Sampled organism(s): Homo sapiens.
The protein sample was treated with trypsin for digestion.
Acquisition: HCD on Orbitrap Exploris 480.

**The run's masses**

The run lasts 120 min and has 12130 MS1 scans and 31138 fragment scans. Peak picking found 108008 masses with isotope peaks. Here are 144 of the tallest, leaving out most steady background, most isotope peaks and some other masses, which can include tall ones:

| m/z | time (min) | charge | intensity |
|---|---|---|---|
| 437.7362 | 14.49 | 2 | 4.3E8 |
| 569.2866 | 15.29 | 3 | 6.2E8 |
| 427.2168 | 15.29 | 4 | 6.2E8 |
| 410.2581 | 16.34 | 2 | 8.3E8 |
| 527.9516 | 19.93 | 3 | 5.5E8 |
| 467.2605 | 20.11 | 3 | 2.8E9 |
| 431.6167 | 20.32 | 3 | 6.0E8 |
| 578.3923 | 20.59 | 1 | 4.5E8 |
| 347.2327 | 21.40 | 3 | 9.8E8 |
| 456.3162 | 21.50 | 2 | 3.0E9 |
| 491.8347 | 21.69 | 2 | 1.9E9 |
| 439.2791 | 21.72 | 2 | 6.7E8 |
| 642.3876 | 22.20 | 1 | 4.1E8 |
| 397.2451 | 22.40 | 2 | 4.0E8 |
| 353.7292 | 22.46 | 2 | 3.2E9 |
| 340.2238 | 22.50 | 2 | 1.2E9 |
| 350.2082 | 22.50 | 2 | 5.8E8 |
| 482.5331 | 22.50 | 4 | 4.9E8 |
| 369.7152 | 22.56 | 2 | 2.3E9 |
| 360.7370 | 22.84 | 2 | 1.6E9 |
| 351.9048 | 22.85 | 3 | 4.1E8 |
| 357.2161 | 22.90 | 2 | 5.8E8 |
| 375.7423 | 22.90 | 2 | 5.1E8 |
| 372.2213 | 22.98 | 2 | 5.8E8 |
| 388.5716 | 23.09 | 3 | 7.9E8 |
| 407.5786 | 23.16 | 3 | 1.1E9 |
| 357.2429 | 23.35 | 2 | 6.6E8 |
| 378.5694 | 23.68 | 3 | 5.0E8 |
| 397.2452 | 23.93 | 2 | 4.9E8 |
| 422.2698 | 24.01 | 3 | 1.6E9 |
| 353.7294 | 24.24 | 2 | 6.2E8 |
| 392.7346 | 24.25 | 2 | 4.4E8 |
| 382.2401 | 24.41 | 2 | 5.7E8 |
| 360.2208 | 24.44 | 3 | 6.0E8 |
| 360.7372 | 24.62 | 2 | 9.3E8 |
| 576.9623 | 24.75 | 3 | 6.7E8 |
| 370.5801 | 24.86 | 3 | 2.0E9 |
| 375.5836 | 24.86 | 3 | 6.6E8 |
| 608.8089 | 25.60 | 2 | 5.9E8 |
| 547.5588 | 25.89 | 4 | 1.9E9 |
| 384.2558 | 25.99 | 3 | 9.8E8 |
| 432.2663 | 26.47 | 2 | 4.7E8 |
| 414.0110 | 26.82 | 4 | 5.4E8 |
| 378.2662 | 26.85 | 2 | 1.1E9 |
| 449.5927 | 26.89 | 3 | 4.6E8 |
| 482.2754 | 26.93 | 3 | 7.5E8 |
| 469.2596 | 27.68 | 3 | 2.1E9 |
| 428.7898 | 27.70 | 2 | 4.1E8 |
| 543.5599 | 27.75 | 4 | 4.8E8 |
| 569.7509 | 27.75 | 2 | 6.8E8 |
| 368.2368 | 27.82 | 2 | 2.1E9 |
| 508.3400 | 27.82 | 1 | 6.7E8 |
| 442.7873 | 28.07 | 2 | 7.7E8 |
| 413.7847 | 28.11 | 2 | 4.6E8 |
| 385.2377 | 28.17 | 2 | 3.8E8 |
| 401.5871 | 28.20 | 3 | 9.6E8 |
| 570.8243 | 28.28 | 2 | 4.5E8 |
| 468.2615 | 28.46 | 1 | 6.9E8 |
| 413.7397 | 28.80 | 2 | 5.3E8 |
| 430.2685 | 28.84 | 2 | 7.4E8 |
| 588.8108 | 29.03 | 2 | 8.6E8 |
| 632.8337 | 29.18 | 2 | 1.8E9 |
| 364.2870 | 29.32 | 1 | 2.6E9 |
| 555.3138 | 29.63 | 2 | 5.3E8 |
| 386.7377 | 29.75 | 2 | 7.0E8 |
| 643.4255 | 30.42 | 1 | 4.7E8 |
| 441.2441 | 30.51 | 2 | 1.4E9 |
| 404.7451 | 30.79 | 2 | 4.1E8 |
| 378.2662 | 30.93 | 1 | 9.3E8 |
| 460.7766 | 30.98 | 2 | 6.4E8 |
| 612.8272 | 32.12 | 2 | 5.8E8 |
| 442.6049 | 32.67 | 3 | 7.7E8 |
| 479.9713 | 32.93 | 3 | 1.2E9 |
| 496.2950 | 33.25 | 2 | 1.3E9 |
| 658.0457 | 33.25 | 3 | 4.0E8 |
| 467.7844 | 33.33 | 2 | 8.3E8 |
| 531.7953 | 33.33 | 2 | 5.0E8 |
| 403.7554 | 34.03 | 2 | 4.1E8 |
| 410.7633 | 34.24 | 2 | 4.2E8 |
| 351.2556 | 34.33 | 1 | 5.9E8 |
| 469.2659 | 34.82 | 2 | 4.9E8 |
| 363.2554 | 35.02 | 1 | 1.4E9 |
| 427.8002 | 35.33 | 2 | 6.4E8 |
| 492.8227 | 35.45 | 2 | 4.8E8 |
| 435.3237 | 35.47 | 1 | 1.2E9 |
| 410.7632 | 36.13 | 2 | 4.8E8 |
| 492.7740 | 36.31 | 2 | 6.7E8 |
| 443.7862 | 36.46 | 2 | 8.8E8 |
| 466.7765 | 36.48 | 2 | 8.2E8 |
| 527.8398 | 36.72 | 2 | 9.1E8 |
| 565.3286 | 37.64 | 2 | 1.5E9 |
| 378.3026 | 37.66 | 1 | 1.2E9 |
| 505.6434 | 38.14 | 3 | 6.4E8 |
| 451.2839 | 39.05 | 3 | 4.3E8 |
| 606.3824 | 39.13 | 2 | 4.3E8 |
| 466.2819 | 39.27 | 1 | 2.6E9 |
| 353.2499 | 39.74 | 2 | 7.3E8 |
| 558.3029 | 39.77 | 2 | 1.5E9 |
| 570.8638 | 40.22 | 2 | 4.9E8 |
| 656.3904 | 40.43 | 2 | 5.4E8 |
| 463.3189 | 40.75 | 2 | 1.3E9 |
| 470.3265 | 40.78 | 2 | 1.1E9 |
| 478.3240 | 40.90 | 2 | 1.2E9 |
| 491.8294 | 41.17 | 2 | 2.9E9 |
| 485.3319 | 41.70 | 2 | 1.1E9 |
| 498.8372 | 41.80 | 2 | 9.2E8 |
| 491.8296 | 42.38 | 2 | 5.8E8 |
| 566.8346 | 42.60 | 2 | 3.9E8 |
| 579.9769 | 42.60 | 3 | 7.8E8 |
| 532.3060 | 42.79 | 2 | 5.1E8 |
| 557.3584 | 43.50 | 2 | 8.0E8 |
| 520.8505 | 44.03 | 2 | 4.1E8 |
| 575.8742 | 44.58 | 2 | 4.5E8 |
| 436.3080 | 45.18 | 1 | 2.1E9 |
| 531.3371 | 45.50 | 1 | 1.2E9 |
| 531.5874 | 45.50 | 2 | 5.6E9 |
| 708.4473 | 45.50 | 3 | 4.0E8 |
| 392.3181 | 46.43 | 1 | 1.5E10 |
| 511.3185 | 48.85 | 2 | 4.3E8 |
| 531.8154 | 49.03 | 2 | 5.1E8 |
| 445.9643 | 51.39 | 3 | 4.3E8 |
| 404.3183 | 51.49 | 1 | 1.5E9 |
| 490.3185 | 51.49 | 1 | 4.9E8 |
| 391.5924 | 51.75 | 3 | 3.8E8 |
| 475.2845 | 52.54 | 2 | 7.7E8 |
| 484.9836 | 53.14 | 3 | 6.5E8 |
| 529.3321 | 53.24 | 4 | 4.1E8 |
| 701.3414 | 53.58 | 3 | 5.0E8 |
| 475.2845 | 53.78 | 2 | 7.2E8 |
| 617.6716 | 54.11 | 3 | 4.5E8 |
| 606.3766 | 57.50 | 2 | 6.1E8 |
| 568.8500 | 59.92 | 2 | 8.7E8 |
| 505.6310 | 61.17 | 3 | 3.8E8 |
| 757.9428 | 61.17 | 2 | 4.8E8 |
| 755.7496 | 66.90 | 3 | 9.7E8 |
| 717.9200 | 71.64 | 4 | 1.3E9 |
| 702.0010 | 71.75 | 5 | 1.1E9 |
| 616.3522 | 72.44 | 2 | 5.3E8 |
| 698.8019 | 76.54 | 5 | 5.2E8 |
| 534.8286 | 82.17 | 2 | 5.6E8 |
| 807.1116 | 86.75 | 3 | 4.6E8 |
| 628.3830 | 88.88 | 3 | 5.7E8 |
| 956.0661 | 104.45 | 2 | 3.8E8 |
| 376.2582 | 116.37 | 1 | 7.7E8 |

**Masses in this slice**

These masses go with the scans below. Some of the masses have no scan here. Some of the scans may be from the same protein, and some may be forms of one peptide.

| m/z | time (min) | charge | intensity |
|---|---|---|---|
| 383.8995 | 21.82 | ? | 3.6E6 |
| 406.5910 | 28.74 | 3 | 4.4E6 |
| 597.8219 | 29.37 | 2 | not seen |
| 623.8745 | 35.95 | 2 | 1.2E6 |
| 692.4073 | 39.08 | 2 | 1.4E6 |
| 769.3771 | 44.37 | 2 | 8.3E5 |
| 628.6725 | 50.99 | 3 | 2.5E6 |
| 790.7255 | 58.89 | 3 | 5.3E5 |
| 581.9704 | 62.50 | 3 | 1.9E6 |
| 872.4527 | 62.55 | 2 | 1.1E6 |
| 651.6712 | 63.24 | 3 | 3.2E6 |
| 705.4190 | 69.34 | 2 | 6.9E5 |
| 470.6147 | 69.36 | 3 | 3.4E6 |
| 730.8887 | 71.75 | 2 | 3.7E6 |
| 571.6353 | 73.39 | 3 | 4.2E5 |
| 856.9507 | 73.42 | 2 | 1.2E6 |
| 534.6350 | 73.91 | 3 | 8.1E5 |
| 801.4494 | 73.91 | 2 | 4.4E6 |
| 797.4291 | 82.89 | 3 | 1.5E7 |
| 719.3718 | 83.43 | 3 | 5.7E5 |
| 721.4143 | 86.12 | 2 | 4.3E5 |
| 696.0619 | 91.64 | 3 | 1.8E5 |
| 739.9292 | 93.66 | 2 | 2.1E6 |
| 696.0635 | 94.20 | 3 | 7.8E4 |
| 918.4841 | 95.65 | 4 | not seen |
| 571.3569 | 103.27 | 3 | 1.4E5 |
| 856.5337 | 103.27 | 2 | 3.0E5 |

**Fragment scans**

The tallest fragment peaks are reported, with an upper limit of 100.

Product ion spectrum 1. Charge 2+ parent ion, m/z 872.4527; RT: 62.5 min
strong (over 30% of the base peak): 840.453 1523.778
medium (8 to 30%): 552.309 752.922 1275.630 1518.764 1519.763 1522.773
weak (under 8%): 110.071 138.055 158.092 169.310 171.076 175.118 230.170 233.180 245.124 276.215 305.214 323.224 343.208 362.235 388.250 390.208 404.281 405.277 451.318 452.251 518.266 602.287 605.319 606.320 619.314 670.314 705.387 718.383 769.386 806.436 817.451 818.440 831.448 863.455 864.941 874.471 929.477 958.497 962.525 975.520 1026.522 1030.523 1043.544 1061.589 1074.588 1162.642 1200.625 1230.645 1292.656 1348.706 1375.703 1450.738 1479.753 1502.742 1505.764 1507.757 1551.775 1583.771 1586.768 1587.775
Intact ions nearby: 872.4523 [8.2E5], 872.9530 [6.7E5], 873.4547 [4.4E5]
Shortlist:
* [+304.2071]-M[+15.9949]W[+31.9898]VTGVVTQGASR, 0.90
From: Lactadherin (MFGE8, Q08431)
Fragment assignments:
* 158.09 = y1-NH3
* 175.12 = y1
* 245.12 = y2-NH3
* 305.21 = intact tag
* 390.21 = y4
* 452.25 = b1
* 518.27 = y5
* 602.29 = y6-NH3
* 606.32 = b2-CH4SO
* 619.31 = y6
* 670.31 = b2
* 705.39 = b3-CH4SO
* 718.38 = y7
* 769.39 = b3
* 806.44 = b4-CH4SO
* 817.45 = y8
* 840.45 = precursor-CH4SO²⁺
* 863.46 = precursor-H2O²⁺
* 874.47 = y9
* 958.50 = y10-NH3
* 962.53 = b6-CH4SO
* 975.52 = y10
* 1026.52 = b6
* 1061.59 = b7-CH4SO
* 1074.59 = y11
* 1162.64 = b8-CH4SO
* 1275.63 = y12-NH3
* 1292.66 = y12
* 1551.78 = b12-H2O

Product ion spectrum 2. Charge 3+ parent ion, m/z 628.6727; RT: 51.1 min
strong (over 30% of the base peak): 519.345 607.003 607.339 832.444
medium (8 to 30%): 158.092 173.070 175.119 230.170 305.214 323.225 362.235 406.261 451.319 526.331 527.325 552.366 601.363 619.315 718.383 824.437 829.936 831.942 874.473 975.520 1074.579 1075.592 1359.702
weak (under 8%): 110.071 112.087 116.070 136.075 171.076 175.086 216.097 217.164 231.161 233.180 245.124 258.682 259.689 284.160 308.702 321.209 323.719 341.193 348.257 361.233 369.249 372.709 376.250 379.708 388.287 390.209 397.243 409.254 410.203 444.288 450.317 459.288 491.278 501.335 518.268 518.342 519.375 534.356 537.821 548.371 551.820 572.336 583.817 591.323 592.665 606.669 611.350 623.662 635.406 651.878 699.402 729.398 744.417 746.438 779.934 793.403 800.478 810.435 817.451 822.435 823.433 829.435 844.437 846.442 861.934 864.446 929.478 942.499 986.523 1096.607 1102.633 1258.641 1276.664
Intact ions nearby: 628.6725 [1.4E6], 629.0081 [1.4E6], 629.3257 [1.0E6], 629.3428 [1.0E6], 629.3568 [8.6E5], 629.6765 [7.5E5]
Compared with scan 1, this peptide measures about 140.11 Da heavier. Shared peaks include scan 1's y4, y5, y6, y7, y8, y9, y10 and y11.
Shortlist:
* [+304.2071]-RM[+15.9949]W[+15.9949]VTGVVTQGASR, 0.90
From: Lactadherin (MFGE8, Q08431)
Fragment assignments:
* 112.09 = imm. R-NH3
* 158.09 = y1-NH3
* 175.12 = y1
* 231.16 = b1²⁺
* 245.12 = y2-NH3
* 305.21 = intact tag
* 390.21 = y4
* 518.27 = y5
* 583.82 = b7²⁺
* 591.32 = b2-NH3
* 607.34 = precursor-CH4SO³⁺
* 619.32 = y6
* 718.38 = y7
* 793.40 = b3-NH3
* 817.45 = y8
* 846.44 = b13-H2O²⁺
* 874.47 = y9
* 975.52 = y10
* 1074.58 = y11
* 1102.63 = b7-CH4SO
* 1258.64 = y12-H2O
* 1276.66 = y12
* 1359.70 = y13-CH4SO

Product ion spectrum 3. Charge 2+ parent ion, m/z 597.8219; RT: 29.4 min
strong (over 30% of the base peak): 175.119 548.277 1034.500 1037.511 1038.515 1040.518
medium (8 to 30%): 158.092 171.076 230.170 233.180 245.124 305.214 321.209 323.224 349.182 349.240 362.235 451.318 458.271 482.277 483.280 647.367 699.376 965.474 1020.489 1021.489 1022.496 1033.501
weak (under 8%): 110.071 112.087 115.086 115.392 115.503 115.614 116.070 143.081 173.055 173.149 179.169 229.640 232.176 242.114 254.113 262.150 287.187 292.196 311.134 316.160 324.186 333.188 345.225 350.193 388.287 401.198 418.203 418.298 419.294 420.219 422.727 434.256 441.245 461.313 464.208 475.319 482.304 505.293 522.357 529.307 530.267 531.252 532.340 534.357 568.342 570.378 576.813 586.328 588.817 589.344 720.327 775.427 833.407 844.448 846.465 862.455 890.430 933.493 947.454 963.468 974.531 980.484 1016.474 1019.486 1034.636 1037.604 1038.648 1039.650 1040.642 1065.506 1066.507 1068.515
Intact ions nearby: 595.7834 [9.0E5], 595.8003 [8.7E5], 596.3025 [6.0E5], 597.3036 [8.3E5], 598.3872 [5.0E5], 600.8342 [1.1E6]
Shortlist:
* [+304.2071]-GLGDQSASR, 0.99
From: Sorbin and SH3 domain-containing protein 2 (SORBS2, O94875)
Fragment assignments:
* 112.09 = imm. R-NH3
* 158.09 = y1-NH3
* 175.12 = y1
* 245.12 = y2-NH3
* 262.15 = y2
* 305.21 = intact tag
* 316.16 = y3-NH3
* 333.19 = y3
* 362.24 = b1
* 420.22 = y4
* 475.32 = b2
* 530.27 = y5-H2O
* 531.25 = y5-NH3
* 532.34 = b3
* 548.28 = y5
* 588.82 = precursor-H2O²⁺
* 647.37 = b4
* 720.33 = y7
* 775.43 = b5
* 833.41 = y8
* 844.45 = b6-H2O
* 862.46 = b6
* 933.49 = b7

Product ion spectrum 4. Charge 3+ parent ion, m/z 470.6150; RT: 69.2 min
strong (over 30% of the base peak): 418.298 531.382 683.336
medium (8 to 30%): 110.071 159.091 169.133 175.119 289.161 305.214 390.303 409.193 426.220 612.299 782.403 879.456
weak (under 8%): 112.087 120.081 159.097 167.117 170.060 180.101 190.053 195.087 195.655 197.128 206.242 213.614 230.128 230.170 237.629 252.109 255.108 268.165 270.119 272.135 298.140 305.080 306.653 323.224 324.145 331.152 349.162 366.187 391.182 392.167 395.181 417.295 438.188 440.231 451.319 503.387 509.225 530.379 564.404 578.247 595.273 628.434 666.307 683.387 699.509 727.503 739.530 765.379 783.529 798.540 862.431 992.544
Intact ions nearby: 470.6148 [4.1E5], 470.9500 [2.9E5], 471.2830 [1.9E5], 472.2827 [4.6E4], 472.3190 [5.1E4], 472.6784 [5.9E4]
Shortlist:
* [+304.2071]-ILPVAWHNR, 0.99
From: Lactadherin (MFGE8, Q08431)
Fragment assignments:
* 110.07 = imm. H
* 112.09 = imm. R-NH3
* 159.09 = imm. W
* 169.13 = int PV-CO
* 175.12 = y1
* 197.13 = int PV
* 213.61 = y3²⁺
* 252.11 = int HN
* 268.17 = int PVA
* 272.14 = y2-NH3
* 289.16 = y2
* 298.14 = y4-NH3²⁺
* 305.21 = intact tag
* 306.65 = y4²⁺
* 324.15 = int WH
* 390.30 = a1
* 395.18 = int AWH
* 409.19 = y3-NH3
* 418.30 = b1
* 426.22 = y3
* 438.19 = int WHN
* 440.23 = y7²⁺
* 503.39 = a2
* 509.23 = int AWHN
* 531.38 = b2
* 595.27 = y4-NH3
* 612.30 = y4
* 628.43 = b3
* 666.31 = y5-NH3
* 683.34 = y5
* 699.51 = a4
* 727.50 = b4
* 765.38 = y6-NH3
* 782.40 = y6
* 798.54 = b5
* 862.43 = y7-NH3
* 879.46 = y7
* 992.54 = y8

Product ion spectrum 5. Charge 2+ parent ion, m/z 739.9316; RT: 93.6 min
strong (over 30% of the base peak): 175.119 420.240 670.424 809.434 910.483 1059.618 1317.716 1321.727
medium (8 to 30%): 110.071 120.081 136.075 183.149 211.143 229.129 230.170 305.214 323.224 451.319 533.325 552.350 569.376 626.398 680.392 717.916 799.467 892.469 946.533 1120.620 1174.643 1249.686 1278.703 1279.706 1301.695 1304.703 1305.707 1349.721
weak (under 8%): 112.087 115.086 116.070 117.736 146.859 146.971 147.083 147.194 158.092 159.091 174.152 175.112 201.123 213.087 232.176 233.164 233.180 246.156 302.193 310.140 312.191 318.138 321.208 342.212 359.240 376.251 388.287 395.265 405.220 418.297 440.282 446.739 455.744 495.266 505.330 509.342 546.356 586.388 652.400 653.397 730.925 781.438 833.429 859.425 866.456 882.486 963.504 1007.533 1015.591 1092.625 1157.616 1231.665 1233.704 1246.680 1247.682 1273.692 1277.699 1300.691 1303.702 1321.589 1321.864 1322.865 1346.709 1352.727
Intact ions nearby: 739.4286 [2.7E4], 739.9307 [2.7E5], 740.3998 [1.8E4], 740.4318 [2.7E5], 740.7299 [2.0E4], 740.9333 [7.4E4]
Shortlist:
* [+304.2071]-N[+0.9840]LFETPILAR, 0.99
From: Lactadherin (MFGE8, Q08431)
Fragment assignments:
* 112.09 = imm. R-NH3
* 120.08 = imm. F
* 158.09 = y1-NH3
* 175.12 = y1
* 183.15 = int PI-CO
* 211.14 = int PI
* 229.13 = y2-NH3
* 246.16 = y2
* 305.21 = intact tag
* 312.19 = int TPI
* 342.21 = y3-NH3
* 359.24 = y3
* 395.27 = int PILA
* 420.24 = b1
* 505.33 = a2
* 533.33 = b2
* 552.35 = y5-NH3
* 569.38 = y5
* 652.40 = a3
* 653.40 = y6-NH3
* 670.42 = y6
* 680.39 = b3
* 730.93 = precursor-H2O²⁺
* 781.44 = a4
* 799.47 = y7
* 809.43 = b4
* 882.49 = a5
* 892.47 = b5-H2O
* 910.48 = b5
* 946.53 = y8
* 1007.53 = b6
* 1059.62 = y9
* 1092.63 = a7
* 1120.62 = b7
* 1233.70 = b8

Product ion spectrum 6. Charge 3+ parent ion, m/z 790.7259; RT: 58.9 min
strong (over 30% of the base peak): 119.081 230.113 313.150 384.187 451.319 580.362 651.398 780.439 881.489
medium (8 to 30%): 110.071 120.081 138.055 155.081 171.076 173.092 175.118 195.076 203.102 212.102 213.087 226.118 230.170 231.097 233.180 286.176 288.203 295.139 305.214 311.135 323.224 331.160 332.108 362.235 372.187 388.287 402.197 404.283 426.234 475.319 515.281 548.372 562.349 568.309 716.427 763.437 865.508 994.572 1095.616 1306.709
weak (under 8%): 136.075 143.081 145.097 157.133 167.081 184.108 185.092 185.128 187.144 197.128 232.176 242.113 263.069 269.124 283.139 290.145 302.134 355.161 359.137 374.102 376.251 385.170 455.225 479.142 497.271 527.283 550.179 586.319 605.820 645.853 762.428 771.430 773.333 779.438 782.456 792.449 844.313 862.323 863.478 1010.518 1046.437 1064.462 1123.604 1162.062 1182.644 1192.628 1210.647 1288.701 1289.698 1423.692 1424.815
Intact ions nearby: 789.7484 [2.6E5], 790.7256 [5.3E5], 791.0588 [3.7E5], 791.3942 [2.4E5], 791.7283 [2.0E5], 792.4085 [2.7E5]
Shortlist:
* TQTAIASEDM[+15.9949]PNTLTEAEK[+304.2071], 0.98
From: Spectrin beta chain, non-erythrocytic 1 (SPTBN1, Q01082)
Fragment assignments:
* 145.10 = int TA-CO
* 155.08 = int TA-H2O
* 157.13 = int AI-CO
* 173.09 = int TA
* 185.13 = int AI
* 203.10 = int TE-CO
* 212.10 = b2-H2O
* 213.09 = b2-NH3
* 230.11 = b2
* 231.10 = int TE
* 263.07 = int DM[+15.9949]
* 286.18 = int TAI
* 302.13 = int TEA
* 305.21 = intact tag
* 313.15 = b3-H2O
* 331.16 = b3
* 332.11 = int SED
* 359.14 = int M[+15.9949]PN
* 384.19 = b4-H2O
* 385.17 = b4-NH3
* 402.20 = b4
* 426.23 = int PNTL
* 451.32 = y1
* 479.14 = int SEDM[+15.9949]
* 497.27 = b5-H2O
* 515.28 = b5
* 527.28 = int PNTLT
* 562.35 = y2-H2O
* 568.31 = b6-H2O
* 580.36 = y2
* 586.32 = b6
* 651.40 = y3
* 762.43 = y4-H2O
* 780.44 = y4
* 863.48 = y5-H2O
* 881.49 = y5
* 994.57 = y6
* 1046.44 = b10-H2O
* 1064.46 = b10
* 1095.62 = y7
* 1192.63 = y8-NH3
* 1288.70 = y9-H2O
* 1289.70 = y9-NH3
* 1306.71 = y9

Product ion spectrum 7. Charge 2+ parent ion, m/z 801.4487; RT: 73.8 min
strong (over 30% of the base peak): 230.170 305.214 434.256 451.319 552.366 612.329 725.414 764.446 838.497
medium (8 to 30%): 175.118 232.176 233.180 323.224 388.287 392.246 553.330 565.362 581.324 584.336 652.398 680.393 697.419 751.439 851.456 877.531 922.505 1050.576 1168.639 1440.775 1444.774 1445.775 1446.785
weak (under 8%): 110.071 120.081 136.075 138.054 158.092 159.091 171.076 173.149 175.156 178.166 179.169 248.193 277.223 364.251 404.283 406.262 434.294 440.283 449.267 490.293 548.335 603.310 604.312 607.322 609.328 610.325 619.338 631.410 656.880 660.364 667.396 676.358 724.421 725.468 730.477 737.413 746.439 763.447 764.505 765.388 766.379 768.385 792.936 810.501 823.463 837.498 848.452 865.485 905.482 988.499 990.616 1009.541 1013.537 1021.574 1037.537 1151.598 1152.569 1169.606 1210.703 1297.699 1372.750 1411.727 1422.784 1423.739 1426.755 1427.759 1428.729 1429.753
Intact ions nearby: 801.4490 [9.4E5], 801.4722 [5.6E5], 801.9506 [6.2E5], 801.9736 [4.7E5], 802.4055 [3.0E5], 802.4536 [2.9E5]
Shortlist:
* [+304.2071]-EFVGNWNK[+304.2071], 0.99
From: Lactadherin (MFGE8, Q08431)
Fragment assignments:
* 120.08 = imm. F
* 159.09 = imm. W
* 305.21 = intact tag
* 406.26 = a1
* 434.26 = b1
* 434.29 = y1-NH3
* 451.32 = y1
* 548.34 = y2-NH3
* 553.33 = a2
* 565.36 = y2
* 581.32 = b2
* 652.40 = a3
* 680.39 = b3
* 737.41 = b4
* 751.44 = y3
* 792.94 = precursor-NH3²⁺
* 823.46 = a5
* 848.45 = y4-NH3
* 851.46 = b5
* 865.49 = y4
* 905.48 = y5-NH3
* 922.51 = y5
* 1009.54 = a6
* 1021.57 = y6
* 1037.54 = b6
* 1168.64 = y7
Apparently also in the isolation window: [+304.2071]-SGYLLPDTK[+304.2071] [z=2] - b2 449.27, y2 552.37, b3 612.33, y3 667.40, b4 725.41, y4 764.45, b5 838.50, y5 877.53, y6 990.62, b7 1050.58, y8 1210.70

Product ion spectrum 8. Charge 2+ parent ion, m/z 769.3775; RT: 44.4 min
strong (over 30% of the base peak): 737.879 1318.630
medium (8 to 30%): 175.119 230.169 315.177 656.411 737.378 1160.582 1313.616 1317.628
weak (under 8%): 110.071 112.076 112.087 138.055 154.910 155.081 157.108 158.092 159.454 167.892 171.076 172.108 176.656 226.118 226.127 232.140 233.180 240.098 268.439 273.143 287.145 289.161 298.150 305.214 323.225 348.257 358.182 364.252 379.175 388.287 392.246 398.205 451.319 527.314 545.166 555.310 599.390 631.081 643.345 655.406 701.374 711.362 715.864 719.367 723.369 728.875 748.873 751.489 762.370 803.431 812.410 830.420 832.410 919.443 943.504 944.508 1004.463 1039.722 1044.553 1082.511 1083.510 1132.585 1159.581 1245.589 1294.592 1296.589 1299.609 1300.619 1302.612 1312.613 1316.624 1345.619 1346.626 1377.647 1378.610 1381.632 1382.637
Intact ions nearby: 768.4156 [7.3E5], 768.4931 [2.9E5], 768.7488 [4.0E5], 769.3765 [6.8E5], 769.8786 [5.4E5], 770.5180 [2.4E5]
Shortlist:
* [+304.2071]-SYSSTLTDM[+15.9949]GR, 0.90
From: Sorbin and SH3 domain-containing protein 2 (SORBS2, O94875)
Fragment assignments:
* 112.09 = imm. R-NH3
* 157.11 = y1-H2O
* 158.09 = y1-NH3
* 175.12 = y1
* 232.14 = y2
* 305.21 = intact tag
* 315.18 = y3-CH4SO
* 364.25 = a1
* 379.18 = y3
* 392.25 = b1
* 527.31 = a2
* 555.31 = b2
* 711.36 = b4-H2O
* 737.38 = precursor-CH4SO²⁺
* 812.41 = b5-H2O
* 830.42 = b5
* 832.41 = y8-CH4SO
* 919.44 = y9-CH4SO
* 943.50 = b6
* 1044.55 = b7
* 1082.51 = y10-CH4SO
* 1159.58 = b8
* 1345.62 = b10-H2O
* 1346.63 = b10-H2O iso1

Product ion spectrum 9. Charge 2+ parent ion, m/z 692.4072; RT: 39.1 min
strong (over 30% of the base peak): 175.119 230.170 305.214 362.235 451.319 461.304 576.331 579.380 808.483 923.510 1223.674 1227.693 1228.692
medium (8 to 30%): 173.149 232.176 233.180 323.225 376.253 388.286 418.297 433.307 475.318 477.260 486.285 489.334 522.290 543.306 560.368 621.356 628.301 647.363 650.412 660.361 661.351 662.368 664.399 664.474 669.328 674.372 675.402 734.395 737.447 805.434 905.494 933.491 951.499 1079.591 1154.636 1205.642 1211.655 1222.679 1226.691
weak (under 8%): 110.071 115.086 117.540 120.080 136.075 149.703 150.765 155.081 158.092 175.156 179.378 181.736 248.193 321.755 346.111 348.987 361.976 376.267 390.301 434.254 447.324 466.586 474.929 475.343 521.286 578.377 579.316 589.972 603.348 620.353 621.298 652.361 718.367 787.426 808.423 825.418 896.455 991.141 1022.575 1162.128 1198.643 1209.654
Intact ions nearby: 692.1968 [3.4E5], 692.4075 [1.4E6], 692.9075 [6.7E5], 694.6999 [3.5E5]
Shortlist:
* [+304.2071]-GVN[+0.9840]ASAQK[+304.2071], 0.99
From: Spectrin beta chain, non-erythrocytic 1 (SPTBN1, Q01082)
Fragment assignments:
* 305.21 = intact tag
* 362.24 = b1
* 433.31 = a2
* 451.32 = y1
* 461.30 = b2
* 576.33 = b3
* 579.38 = y2
* 647.36 = b4
* 650.41 = y3
* 734.40 = b5
* 737.45 = y4
* 787.43 = b6-H2O
* 805.43 = b6
* 808.48 = y5
* 905.49 = y6-H2O
* 923.51 = y6
* 933.49 = b7
* 1022.58 = y7

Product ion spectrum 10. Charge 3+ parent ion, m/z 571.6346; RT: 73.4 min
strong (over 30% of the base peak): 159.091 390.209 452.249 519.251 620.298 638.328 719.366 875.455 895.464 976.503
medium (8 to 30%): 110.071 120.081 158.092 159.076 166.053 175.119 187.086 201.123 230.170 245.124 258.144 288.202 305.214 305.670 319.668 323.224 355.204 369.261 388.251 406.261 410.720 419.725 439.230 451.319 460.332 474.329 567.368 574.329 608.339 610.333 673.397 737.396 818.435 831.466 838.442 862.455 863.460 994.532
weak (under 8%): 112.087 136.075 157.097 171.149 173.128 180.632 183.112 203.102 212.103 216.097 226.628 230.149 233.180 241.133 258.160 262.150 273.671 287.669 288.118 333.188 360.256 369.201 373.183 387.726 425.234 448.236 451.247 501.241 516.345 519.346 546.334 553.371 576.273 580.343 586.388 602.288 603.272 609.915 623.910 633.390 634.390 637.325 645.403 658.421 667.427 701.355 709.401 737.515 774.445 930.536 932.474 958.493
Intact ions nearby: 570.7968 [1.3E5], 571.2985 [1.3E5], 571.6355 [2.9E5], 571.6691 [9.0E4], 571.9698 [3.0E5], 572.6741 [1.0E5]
Relative to scan 1, the neutral mass is about 31.01 Da lighter. The peaks in common include that scan's b1, y1 and y4.
Shortlist:
* [+304.2071]-M[+15.9949]WVTGVVTQ[+0.9840]GASR, 0.99
From: Lactadherin (MFGE8, Q08431)
Fragment assignments:
* 112.09 = imm. R-NH3
* 157.10 = int GV
* 158.09 = y1-NH3
* 159.08 = int TG
* 159.09 = imm. W
* 173.13 = int VT-CO
* 175.12 = y1
* 183.11 = int VT-H2O
* 201.12 = int VT
* 216.10 = int GAS
* 245.12 = y2-NH3
* 258.14 = int VTG
* 262.15 = y2
* 288.12 = int TQ[+0.9840]G
* 305.21 = intact tag
* 333.19 = y3
* 373.18 = y4-NH3
* 390.21 = y4
* 452.25 = b1
* 501.24 = y5-H2O
* 519.25 = y5
* 574.33 = b2-CH4SO
* 602.29 = y6-H2O
* 603.27 = y6-NH3
* 610.33 = a2
* 620.30 = y6
* 638.33 = b2
* 673.40 = b3-CH4SO
* 701.36 = y7-H2O
* 709.40 = a3
* 719.37 = y7
* 737.40 = b3
* 774.45 = b4-CH4SO
* 818.44 = y8
* 831.47 = b5-CH4SO
* 838.44 = b4
* 875.46 = y9
* 895.46 = b5
* 930.54 = b6-CH4SO
* 958.49 = y10-H2O
* 976.50 = y10
* 994.53 = b6

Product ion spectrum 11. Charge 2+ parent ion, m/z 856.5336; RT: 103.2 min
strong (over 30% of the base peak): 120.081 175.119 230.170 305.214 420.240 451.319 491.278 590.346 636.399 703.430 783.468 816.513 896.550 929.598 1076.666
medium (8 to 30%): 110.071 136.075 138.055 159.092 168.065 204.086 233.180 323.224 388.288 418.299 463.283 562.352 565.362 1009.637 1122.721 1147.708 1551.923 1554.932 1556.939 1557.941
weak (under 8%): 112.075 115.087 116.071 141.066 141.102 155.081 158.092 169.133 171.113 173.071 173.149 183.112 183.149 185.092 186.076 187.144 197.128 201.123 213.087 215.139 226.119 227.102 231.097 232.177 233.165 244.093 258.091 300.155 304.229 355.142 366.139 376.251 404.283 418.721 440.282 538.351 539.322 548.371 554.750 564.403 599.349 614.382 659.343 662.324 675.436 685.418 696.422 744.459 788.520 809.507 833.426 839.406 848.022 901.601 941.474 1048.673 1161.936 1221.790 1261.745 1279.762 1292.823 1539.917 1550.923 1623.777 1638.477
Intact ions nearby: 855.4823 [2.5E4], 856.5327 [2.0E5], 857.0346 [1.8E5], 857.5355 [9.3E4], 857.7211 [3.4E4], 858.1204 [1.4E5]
Shortlist:
* [+304.2071]-DAVLLLFANK[+304.2071], 0.99
From: ADP-ribosylation factor 4 (ARF4, P18085)
Fragment assignments:
* 120.08 = imm. F
* 171.11 = int AV
* 305.21 = intact tag
* 420.24 = b1
* 451.32 = y1
* 463.28 = a2
* 491.28 = b2
* 562.35 = a3
* 565.36 = y2
* 590.35 = b3
* 636.40 = y3
* 675.44 = a4
* 685.42 = b4-H2O
* 703.43 = b4
* 783.47 = y4
* 788.52 = a5
* 816.51 = b5
* 848.02 = precursor-NH3²⁺
* 896.55 = y5
* 901.60 = a6
* 929.60 = b6
* 1009.64 = y6
* 1048.67 = a7
* 1076.67 = b7
* 1122.72 = y7
* 1147.71 = b8
* 1221.79 = y8
* 1261.75 = b9
* 1292.82 = y9

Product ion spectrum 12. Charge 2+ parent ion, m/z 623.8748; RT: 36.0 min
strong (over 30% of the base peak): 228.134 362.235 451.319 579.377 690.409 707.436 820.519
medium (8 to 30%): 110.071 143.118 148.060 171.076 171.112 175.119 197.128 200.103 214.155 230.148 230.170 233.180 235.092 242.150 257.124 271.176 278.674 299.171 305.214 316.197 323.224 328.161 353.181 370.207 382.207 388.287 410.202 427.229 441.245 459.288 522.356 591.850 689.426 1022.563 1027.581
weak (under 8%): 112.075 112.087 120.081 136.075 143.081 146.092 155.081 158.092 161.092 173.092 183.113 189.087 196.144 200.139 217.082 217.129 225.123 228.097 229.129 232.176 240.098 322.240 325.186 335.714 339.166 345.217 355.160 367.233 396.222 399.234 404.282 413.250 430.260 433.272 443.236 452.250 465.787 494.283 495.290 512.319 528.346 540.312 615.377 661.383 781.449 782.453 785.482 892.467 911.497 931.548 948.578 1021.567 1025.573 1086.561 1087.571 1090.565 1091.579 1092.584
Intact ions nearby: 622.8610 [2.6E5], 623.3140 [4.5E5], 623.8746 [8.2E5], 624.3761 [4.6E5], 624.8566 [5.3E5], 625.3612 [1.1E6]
Shortlist:
* VAGAQIQGAK[+304.2071], 0.99
From: NAD(P) transhydrogenase, mitochondrial (NNT, Q13423)
Fragment assignments:
* 143.12 = a2
* 171.11 = b2
* 200.10 = int AGA
* 200.14 = a3
* 228.13 = b3
* 257.12 = int GAQ
* 271.18 = a4
* 299.17 = b4
* 305.21 = intact tag
* 328.16 = int AGAQ
* 370.21 = int QIQ
* 399.23 = a5
* 410.20 = b5-NH3
* 427.23 = b5
* 441.25 = int AQIQ
* 451.32 = y1
* 512.32 = a6
* 522.36 = y2
* 540.31 = b6
* 579.38 = y3
* 689.43 = y4-H2O
* 690.41 = y4-NH3
* 707.44 = y4
* 820.52 = y5
* 931.55 = y6-NH3
* 948.58 = y6

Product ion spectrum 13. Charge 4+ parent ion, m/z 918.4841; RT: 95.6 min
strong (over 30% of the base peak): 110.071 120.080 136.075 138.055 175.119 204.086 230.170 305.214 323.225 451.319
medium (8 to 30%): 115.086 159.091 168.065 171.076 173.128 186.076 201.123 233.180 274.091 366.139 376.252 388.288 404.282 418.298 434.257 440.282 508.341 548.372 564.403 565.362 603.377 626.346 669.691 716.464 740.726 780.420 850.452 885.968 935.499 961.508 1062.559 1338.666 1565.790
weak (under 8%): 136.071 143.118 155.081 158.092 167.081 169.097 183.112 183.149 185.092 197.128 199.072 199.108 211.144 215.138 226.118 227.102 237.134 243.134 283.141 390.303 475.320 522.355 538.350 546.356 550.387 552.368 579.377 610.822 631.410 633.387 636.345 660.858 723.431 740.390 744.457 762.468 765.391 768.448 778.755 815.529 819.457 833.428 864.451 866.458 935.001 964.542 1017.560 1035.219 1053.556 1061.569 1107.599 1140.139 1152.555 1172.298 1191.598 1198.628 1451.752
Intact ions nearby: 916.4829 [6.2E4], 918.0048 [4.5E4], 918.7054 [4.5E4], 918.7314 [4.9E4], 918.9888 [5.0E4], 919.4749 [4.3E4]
Shortlist:
* [+304.2071]-EFVGNWN[+0.9840]K[+304.2071]N[+0.9840]AVHVNLFETPVEAQYVR, 0.45
* [+304.2071]-EFVGN[+0.9840]WNK[+304.2071]N[+0.9840]AVHVNLFETPVEAQYVR, 0.35
* [+304.2071]-EFVGN[+0.9840]WN[+0.9840]K[+304.2071]NAVHVNLFETPVEAQYVR, 0.15
The doubt is over which residue is modified.
From: Lactadherin (MFGE8, Q08431)
Fragment assignments under the best match:
* 110.07 = imm. H
* 120.08 = imm. F
* 136.08 = imm. Y
* 158.09 = y1-NH3
* 159.09 = imm. W
* 175.12 = y1
* 305.21 = intact tag
* 434.26 = b1
* 636.35 = y5
* 669.69 = b12³⁺
* 740.73 = b14³⁺
* 765.39 = y6
* 850.45 = b9²⁺
* 864.45 = y7
* 885.97 = b10²⁺
* 935.50 = b11²⁺
* 961.51 = y8
* 1053.56 = b13²⁺
* 1062.56 = y9
* 1152.56 = b7
* 1191.60 = y10
* 1338.67 = y11
* 1451.75 = y12
* 1565.79 = y13

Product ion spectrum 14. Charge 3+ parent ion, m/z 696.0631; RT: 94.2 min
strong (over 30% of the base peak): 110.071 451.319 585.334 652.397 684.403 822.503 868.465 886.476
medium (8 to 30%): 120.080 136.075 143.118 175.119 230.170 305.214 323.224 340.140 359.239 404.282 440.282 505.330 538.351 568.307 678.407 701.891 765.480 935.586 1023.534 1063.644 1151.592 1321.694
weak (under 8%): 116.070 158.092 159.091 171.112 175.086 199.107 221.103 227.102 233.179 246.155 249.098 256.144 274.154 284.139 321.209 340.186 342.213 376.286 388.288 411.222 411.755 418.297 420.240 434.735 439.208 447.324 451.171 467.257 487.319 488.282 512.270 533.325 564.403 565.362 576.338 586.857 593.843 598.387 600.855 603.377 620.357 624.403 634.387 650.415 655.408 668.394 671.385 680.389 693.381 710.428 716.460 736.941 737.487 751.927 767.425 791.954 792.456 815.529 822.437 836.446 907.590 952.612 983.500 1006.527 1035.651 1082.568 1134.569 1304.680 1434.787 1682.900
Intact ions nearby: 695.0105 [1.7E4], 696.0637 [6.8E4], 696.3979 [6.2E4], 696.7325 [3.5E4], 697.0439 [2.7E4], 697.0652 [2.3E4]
Shortlist:
* [+304.2071]-VTFLGLQHW[+15.9949]VPELAR, 0.90
From: Lactadherin (MFGE8, Q08431)
Fragment assignments:
* 110.07 = imm. H
* 120.08 = imm. F
* 143.12 = int LG-CO
* 158.09 = y1-NH3
* 159.09 = imm. W
* 171.11 = int LG
* 175.12 = y1
* 199.11 = int PE-CO
* 227.10 = int PE
* 246.16 = y2
* 305.21 = intact tag
* 340.14 = int HW[+15.9949]
* 340.19 = int PEL
* 342.21 = y3-NH3
* 359.24 = y3
* 376.29 = a1
* 404.28 = b1
* 411.22 = int PELA
* 434.74 = y7-H2O²⁺
* 439.21 = int HW[+15.9949]V
* 487.32 = b2-H2O
* 488.28 = y4
* 505.33 = b2
* 512.27 = y8²⁺
* 568.31 = y5-NH3
* 585.33 = y5
* 600.86 = b8²⁺
* 624.40 = a3
* 634.39 = b3-H2O
* 652.40 = b3
* 684.40 = y6
* 693.38 = b9-NH3²⁺
* 701.89 = b9²⁺
* 737.49 = a4
* 765.48 = b4
* 822.50 = b5
* 868.47 = y7-H2O
* 886.48 = y7
* 907.59 = a6
* 935.59 = b6
* 1023.53 = y8
* 1035.65 = a7
* 1063.64 = b7
* 1134.57 = y9-NH3
* 1151.59 = y9
* 1304.68 = y11-NH3
* 1321.69 = y11
* 1434.79 = y12
* 1682.90 = y14

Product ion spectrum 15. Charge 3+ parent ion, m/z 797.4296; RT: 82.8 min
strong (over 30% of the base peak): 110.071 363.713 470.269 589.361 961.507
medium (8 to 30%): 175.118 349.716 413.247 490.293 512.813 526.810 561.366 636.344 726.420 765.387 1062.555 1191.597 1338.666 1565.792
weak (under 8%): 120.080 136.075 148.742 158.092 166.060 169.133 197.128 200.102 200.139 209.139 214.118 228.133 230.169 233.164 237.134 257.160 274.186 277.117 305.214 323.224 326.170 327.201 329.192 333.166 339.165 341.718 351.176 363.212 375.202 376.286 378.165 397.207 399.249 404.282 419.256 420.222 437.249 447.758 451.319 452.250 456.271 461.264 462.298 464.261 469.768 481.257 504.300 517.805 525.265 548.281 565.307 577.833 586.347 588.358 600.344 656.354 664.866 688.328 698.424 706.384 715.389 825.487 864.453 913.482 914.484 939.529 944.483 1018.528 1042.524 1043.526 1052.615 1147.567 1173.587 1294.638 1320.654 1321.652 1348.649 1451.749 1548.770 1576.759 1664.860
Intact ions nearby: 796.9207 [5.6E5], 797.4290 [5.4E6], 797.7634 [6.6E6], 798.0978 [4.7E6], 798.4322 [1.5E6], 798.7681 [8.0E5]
Shortlist:
* [+304.2071]-NAVHVNLFETPVEAQYVR, 0.99
From: Lactadherin (MFGE8, Q08431)
Fragment assignments:
* 110.07 = imm. H
* 120.08 = imm. F
* 136.08 = imm. Y
* 158.09 = y1-NH3
* 169.13 = int PV-CO
* 175.12 = y1
* 197.13 = int PV
* 200.10 = int AQ
* 200.14 = int NL-CO
* 209.14 = int VH-CO
* 214.12 = int VN
* 228.13 = int NL
* 237.13 = int VH
* 257.16 = y2-NH3
* 274.19 = y2
* 277.12 = int FE
* 305.21 = intact tag
* 326.17 = int PVE
* 327.20 = int VNL
* 351.18 = int HVN
* 363.71 = b4²⁺
* 375.20 = int NLF
* 378.17 = int FET
* 397.21 = int PVEA
* 413.25 = b5²⁺
* 419.26 = b1
* 420.22 = y3-NH3
* 437.25 = y3
* 461.26 = b6-H2O²⁺
* 462.30 = a2
* 464.26 = int HVNL
* 470.27 = b6²⁺
* 481.26 = y8²⁺
* 490.29 = b2
* 517.81 = b7-H2O²⁺
* 525.27 = int PVEAQ
* 526.81 = b7²⁺
* 548.28 = y4-NH3
* 561.37 = a3
* 565.31 = y4
* 589.36 = b3
* 600.34 = b8²⁺
* 636.34 = y5
* 656.35 = b9-NH3²⁺
* 664.87 = b9²⁺
* 688.33 = int PVEAQY
* 698.42 = a4
* 706.38 = b10-H2O²⁺
* 715.39 = b10²⁺
* 726.42 = b4
* 765.39 = y6
* 825.49 = b5
* 864.45 = y7
* 913.48 = b14²⁺
* 939.53 = b6
* 944.48 = y8-NH3
* 961.51 = y8
* 1052.62 = b7
* 1062.56 = y9
* 1173.59 = y10-H2O
* 1191.60 = y10
* 1320.65 = y11-H2O
* 1321.65 = y11-H2O iso1
* 1338.67 = y11
* 1451.75 = y12
* 1548.77 = y13-NH3
* 1565.79 = y13
* 1664.86 = y14

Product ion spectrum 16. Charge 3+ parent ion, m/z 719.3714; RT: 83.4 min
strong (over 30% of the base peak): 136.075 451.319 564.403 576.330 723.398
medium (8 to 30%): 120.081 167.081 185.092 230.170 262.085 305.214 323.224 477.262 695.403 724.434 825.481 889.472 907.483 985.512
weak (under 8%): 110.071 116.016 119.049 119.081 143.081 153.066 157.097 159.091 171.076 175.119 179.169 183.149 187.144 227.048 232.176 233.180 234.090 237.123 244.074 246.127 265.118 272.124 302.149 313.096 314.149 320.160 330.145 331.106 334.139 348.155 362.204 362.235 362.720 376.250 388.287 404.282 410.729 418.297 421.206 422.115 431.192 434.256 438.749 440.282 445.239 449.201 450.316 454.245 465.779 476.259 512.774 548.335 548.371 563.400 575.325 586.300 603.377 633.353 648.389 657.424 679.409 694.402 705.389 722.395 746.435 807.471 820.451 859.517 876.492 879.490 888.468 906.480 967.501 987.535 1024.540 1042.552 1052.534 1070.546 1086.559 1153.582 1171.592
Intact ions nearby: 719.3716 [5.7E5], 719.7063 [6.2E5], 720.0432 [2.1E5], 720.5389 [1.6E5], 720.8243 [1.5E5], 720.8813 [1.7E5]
Shortlist:
* [+304.2071]-GDVFPSYTC[+57.0215]TC[+57.0215]LK[+304.2071], 0.99
From: Lactadherin (MFGE8, Q08431)
Fragment assignments:
* 120.08 = imm. F
* 136.08 = imm. Y
* 157.10 = int PS-CO
* 167.08 = int PS-H2O
* 185.09 = int PS
* 234.09 = int TC[+57.0215]-CO
* 237.12 = int YT-CO
* 244.07 = int TC[+57.0215]-H2O
* 262.09 = int TC[+57.0215]
* 265.12 = int YT
* 305.21 = intact tag
* 330.15 = int PSY-H2O
* 348.16 = int PSY
* 362.24 = b1
* 362.72 = y3²⁺
* 422.12 = int C[+57.0215]TC[+57.0215]
* 449.20 = int PSYT
* 451.32 = y1
* 477.26 = b2
* 548.34 = a3
* 564.40 = y2
* 576.33 = b3
* 695.40 = a4
* 705.39 = b4-H2O
* 723.40 = b4
* 724.43 = y3
* 807.47 = y4-H2O
* 820.45 = b5
* 825.48 = y4
* 879.49 = a6
* 889.47 = b6-H2O
* 907.48 = b6
* 967.50 = y5-H2O
* 985.51 = y5
* 1042.55 = a7
* 1052.53 = b7-H2O
* 1070.55 = b7
* 1086.56 = y6
* 1153.58 = b8-H2O
* 1171.59 = b8

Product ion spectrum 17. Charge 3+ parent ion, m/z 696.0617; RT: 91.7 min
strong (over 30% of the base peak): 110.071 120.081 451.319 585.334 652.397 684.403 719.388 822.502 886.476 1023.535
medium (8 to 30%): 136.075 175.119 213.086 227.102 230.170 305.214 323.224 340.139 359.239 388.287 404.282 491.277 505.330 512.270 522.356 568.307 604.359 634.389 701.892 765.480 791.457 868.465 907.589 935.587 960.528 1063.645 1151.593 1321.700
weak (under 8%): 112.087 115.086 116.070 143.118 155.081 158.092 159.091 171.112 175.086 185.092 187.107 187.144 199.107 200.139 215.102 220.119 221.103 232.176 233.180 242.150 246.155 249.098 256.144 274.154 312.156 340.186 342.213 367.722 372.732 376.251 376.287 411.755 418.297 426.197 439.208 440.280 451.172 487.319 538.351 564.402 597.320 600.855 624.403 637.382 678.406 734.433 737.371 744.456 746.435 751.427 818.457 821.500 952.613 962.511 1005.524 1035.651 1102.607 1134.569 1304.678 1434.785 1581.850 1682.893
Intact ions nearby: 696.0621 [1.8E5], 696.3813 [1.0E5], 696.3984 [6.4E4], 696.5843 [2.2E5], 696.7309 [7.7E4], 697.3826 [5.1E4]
The same precursor as scan 14, but 3 min earlier. Shared peaks include scan 14's y6, y7, y8, y8²⁺, y9, y11, y12 and y14.
Shortlist:
* [+304.2071]-VTFLGLQHW[+15.9949]VPELAR, 0.90
From: Lactadherin (MFGE8, Q08431)
Fragment assignments:
* 110.07 = imm. H
* 112.09 = imm. R-NH3
* 120.08 = imm. F
* 143.12 = int LG-CO
* 158.09 = y1-NH3
* 159.09 = imm. W
* 171.11 = int LG
* 175.12 = y1
* 199.11 = int PE-CO
* 227.10 = int PE
* 242.15 = int LQ
* 246.16 = y2
* 305.21 = intact tag
* 340.14 = int HW[+15.9949]
* 340.19 = int PEL
* 342.21 = y3-NH3
* 359.24 = y3
* 376.29 = a1
* 404.28 = b1
* 439.21 = int HW[+15.9949]V
* 487.32 = b2-H2O
* 505.33 = b2
* 512.27 = y8²⁺
* 568.31 = y5-NH3
* 585.33 = y5
* 600.86 = b8²⁺
* 624.40 = a3
* 634.39 = b3-H2O
* 652.40 = b3
* 684.40 = y6
* 701.89 = b9²⁺
* 751.43 = b10²⁺
* 765.48 = b4
* 822.50 = b5
* 868.47 = y7-H2O
* 886.48 = y7
* 907.59 = a6
* 935.59 = b6
* 1005.52 = y8-H2O
* 1023.54 = y8
* 1035.65 = a7
* 1063.65 = b7
* 1134.57 = y9-NH3
* 1151.59 = y9
* 1304.68 = y11-NH3
* 1321.70 = y11
* 1434.79 = y12
* 1581.85 = y13
* 1682.89 = y14

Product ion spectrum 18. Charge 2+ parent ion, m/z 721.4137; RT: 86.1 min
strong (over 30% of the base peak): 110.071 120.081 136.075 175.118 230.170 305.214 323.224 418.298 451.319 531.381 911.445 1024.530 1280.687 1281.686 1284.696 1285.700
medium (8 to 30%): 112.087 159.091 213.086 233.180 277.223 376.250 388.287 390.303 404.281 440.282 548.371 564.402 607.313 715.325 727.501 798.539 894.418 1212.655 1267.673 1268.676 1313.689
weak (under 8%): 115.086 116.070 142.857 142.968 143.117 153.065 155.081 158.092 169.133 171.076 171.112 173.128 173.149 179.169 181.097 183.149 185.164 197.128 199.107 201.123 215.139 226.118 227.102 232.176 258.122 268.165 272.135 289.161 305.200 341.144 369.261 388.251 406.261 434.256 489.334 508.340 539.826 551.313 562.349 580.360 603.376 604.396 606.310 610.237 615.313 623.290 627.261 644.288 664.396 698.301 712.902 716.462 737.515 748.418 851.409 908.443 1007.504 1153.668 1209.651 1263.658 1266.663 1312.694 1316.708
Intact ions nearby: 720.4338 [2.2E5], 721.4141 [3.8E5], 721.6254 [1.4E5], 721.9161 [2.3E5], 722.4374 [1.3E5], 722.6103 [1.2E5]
Against scan 4, this peptide measures about 31.99 Da heavier. Shared peaks include that scan's b1, b2, b4, b5, y1 and y2. Moved by the same mass: that scan's y4 to 644.29, y5 to 715.33, y7 to 911.45, y8 to 1024.53.
Shortlist:
* [+304.2071]-ILPVAW[+31.9898]HNR, 0.90
From: Lactadherin (MFGE8, Q08431)
Fragment assignments:
* 110.07 = imm. H
* 112.09 = imm. R-NH3
* 158.09 = y1-NH3
* 159.09 = imm. W
* 175.12 = y1
* 268.17 = int PVA
* 272.14 = y2-NH3
* 289.16 = y2
* 305.21 = intact tag
* 390.30 = a1
* 418.30 = b1
* 531.38 = b2
* 623.29 = int PVAW[+31.9898]H
* 627.26 = y4-NH3
* 644.29 = y4
* 698.30 = y5-NH3
* 712.90 = precursor-NH3²⁺
* 715.33 = y5
* 727.50 = b4
* 798.54 = b5
* 894.42 = y7-NH3
* 911.45 = y7
* 1007.50 = y8-NH3
* 1024.53 = y8
* 1153.67 = b7

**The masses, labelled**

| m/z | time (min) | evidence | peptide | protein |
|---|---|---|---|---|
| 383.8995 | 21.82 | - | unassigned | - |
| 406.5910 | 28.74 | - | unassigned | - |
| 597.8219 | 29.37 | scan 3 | [+304.2071]-GLGDQSASR | SORBS2 |
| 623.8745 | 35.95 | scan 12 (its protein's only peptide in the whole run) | VAGAQIQGAK[+304.2071] | NNT (rests on one peptide) |
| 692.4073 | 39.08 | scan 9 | [+304.2071]-GVN[+0.9840]ASAQK[+304.2071] | SPTBN1 |
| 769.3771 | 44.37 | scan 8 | [+304.2071]-SYSSTLTDM[+15.9949]GR | SORBS2 |
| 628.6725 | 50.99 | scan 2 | [+304.2071]-RM[+15.9949]W[+15.9949]VTGVVTQGASR | MFGE8 |
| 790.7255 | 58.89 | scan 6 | TQTAIASEDM[+15.9949]PNTLTEAEK[+304.2071] | SPTBN1 |
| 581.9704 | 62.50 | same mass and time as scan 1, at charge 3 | [+304.2071]-M[+15.9949]W[+31.9898]VTGVVTQGASR | MFGE8 |
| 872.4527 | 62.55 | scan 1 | [+304.2071]-M[+15.9949]W[+31.9898]VTGVVTQGASR | MFGE8 |
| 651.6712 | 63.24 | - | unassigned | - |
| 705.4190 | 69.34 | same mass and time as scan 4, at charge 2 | [+304.2071]-ILPVAWHNR | MFGE8 |
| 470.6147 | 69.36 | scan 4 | [+304.2071]-ILPVAWHNR | MFGE8 |
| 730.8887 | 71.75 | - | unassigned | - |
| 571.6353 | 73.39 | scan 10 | [+304.2071]-M[+15.9949]WVTGVVTQ[+0.9840]GASR | MFGE8 |
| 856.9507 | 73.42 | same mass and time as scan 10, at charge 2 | [+304.2071]-M[+15.9949]WVTGVVTQ[+0.9840]GASR | MFGE8 |
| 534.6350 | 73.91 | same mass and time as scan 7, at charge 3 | [+304.2071]-EFVGNWNK[+304.2071] | MFGE8 |
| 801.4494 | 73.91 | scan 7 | [+304.2071]-EFVGNWNK[+304.2071] | MFGE8 |
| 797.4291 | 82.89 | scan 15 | [+304.2071]-NAVHVNLFETPVEAQYVR | MFGE8 |
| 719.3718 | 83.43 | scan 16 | [+304.2071]-GDVFPSYTC[+57.0215]TC[+57.0215]LK[+304.2071] | MFGE8 |
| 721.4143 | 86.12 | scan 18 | [+304.2071]-ILPVAW[+31.9898]HNR | MFGE8 |
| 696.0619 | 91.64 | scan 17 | [+304.2071]-VTFLGLQHW[+15.9949]VPELAR | MFGE8 |
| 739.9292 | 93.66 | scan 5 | [+304.2071]-N[+0.9840]LFETPILAR | MFGE8 |
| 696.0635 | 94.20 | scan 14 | [+304.2071]-VTFLGLQHW[+15.9949]VPELAR | MFGE8 |
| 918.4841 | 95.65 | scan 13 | [+304.2071]-EFVGNWN[+0.9840]K[+304.2071]N[+0.9840]AVHVNLFETPVEAQYVR (site uncertain) | MFGE8 |
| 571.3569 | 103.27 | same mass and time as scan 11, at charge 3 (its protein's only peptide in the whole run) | [+304.2071]-DAVLLLFANK[+304.2071] | ARF4 (rests on one peptide) |
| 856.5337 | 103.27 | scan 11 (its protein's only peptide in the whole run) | [+304.2071]-DAVLLLFANK[+304.2071] | ARF4 (rests on one peptide) |

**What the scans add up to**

- Scans 1, 2, 4, 5, 7, 10, 13, 14, 15, 16, 17 and 18: 9 peptides of Lactadherin (MFGE8, Q08431). These scans cover residues 47-59, 93-107, 135-148, 181-206, 356-365 and 369-377 of its 387 residues.
- Scans 3 and 8: 2 peptides of Sorbin and SH3 domain-containing protein 2 (SORBS2, O94875). These scans cover residues 268-276 and 841-851 of its 1100 residues.
- Scans 6 and 9: 2 peptides of Spectrin beta chain, non-erythrocytic 1 (SPTBN1, Q01082). These scans cover residues 586-593 and 1081-1099 of its 2364 residues.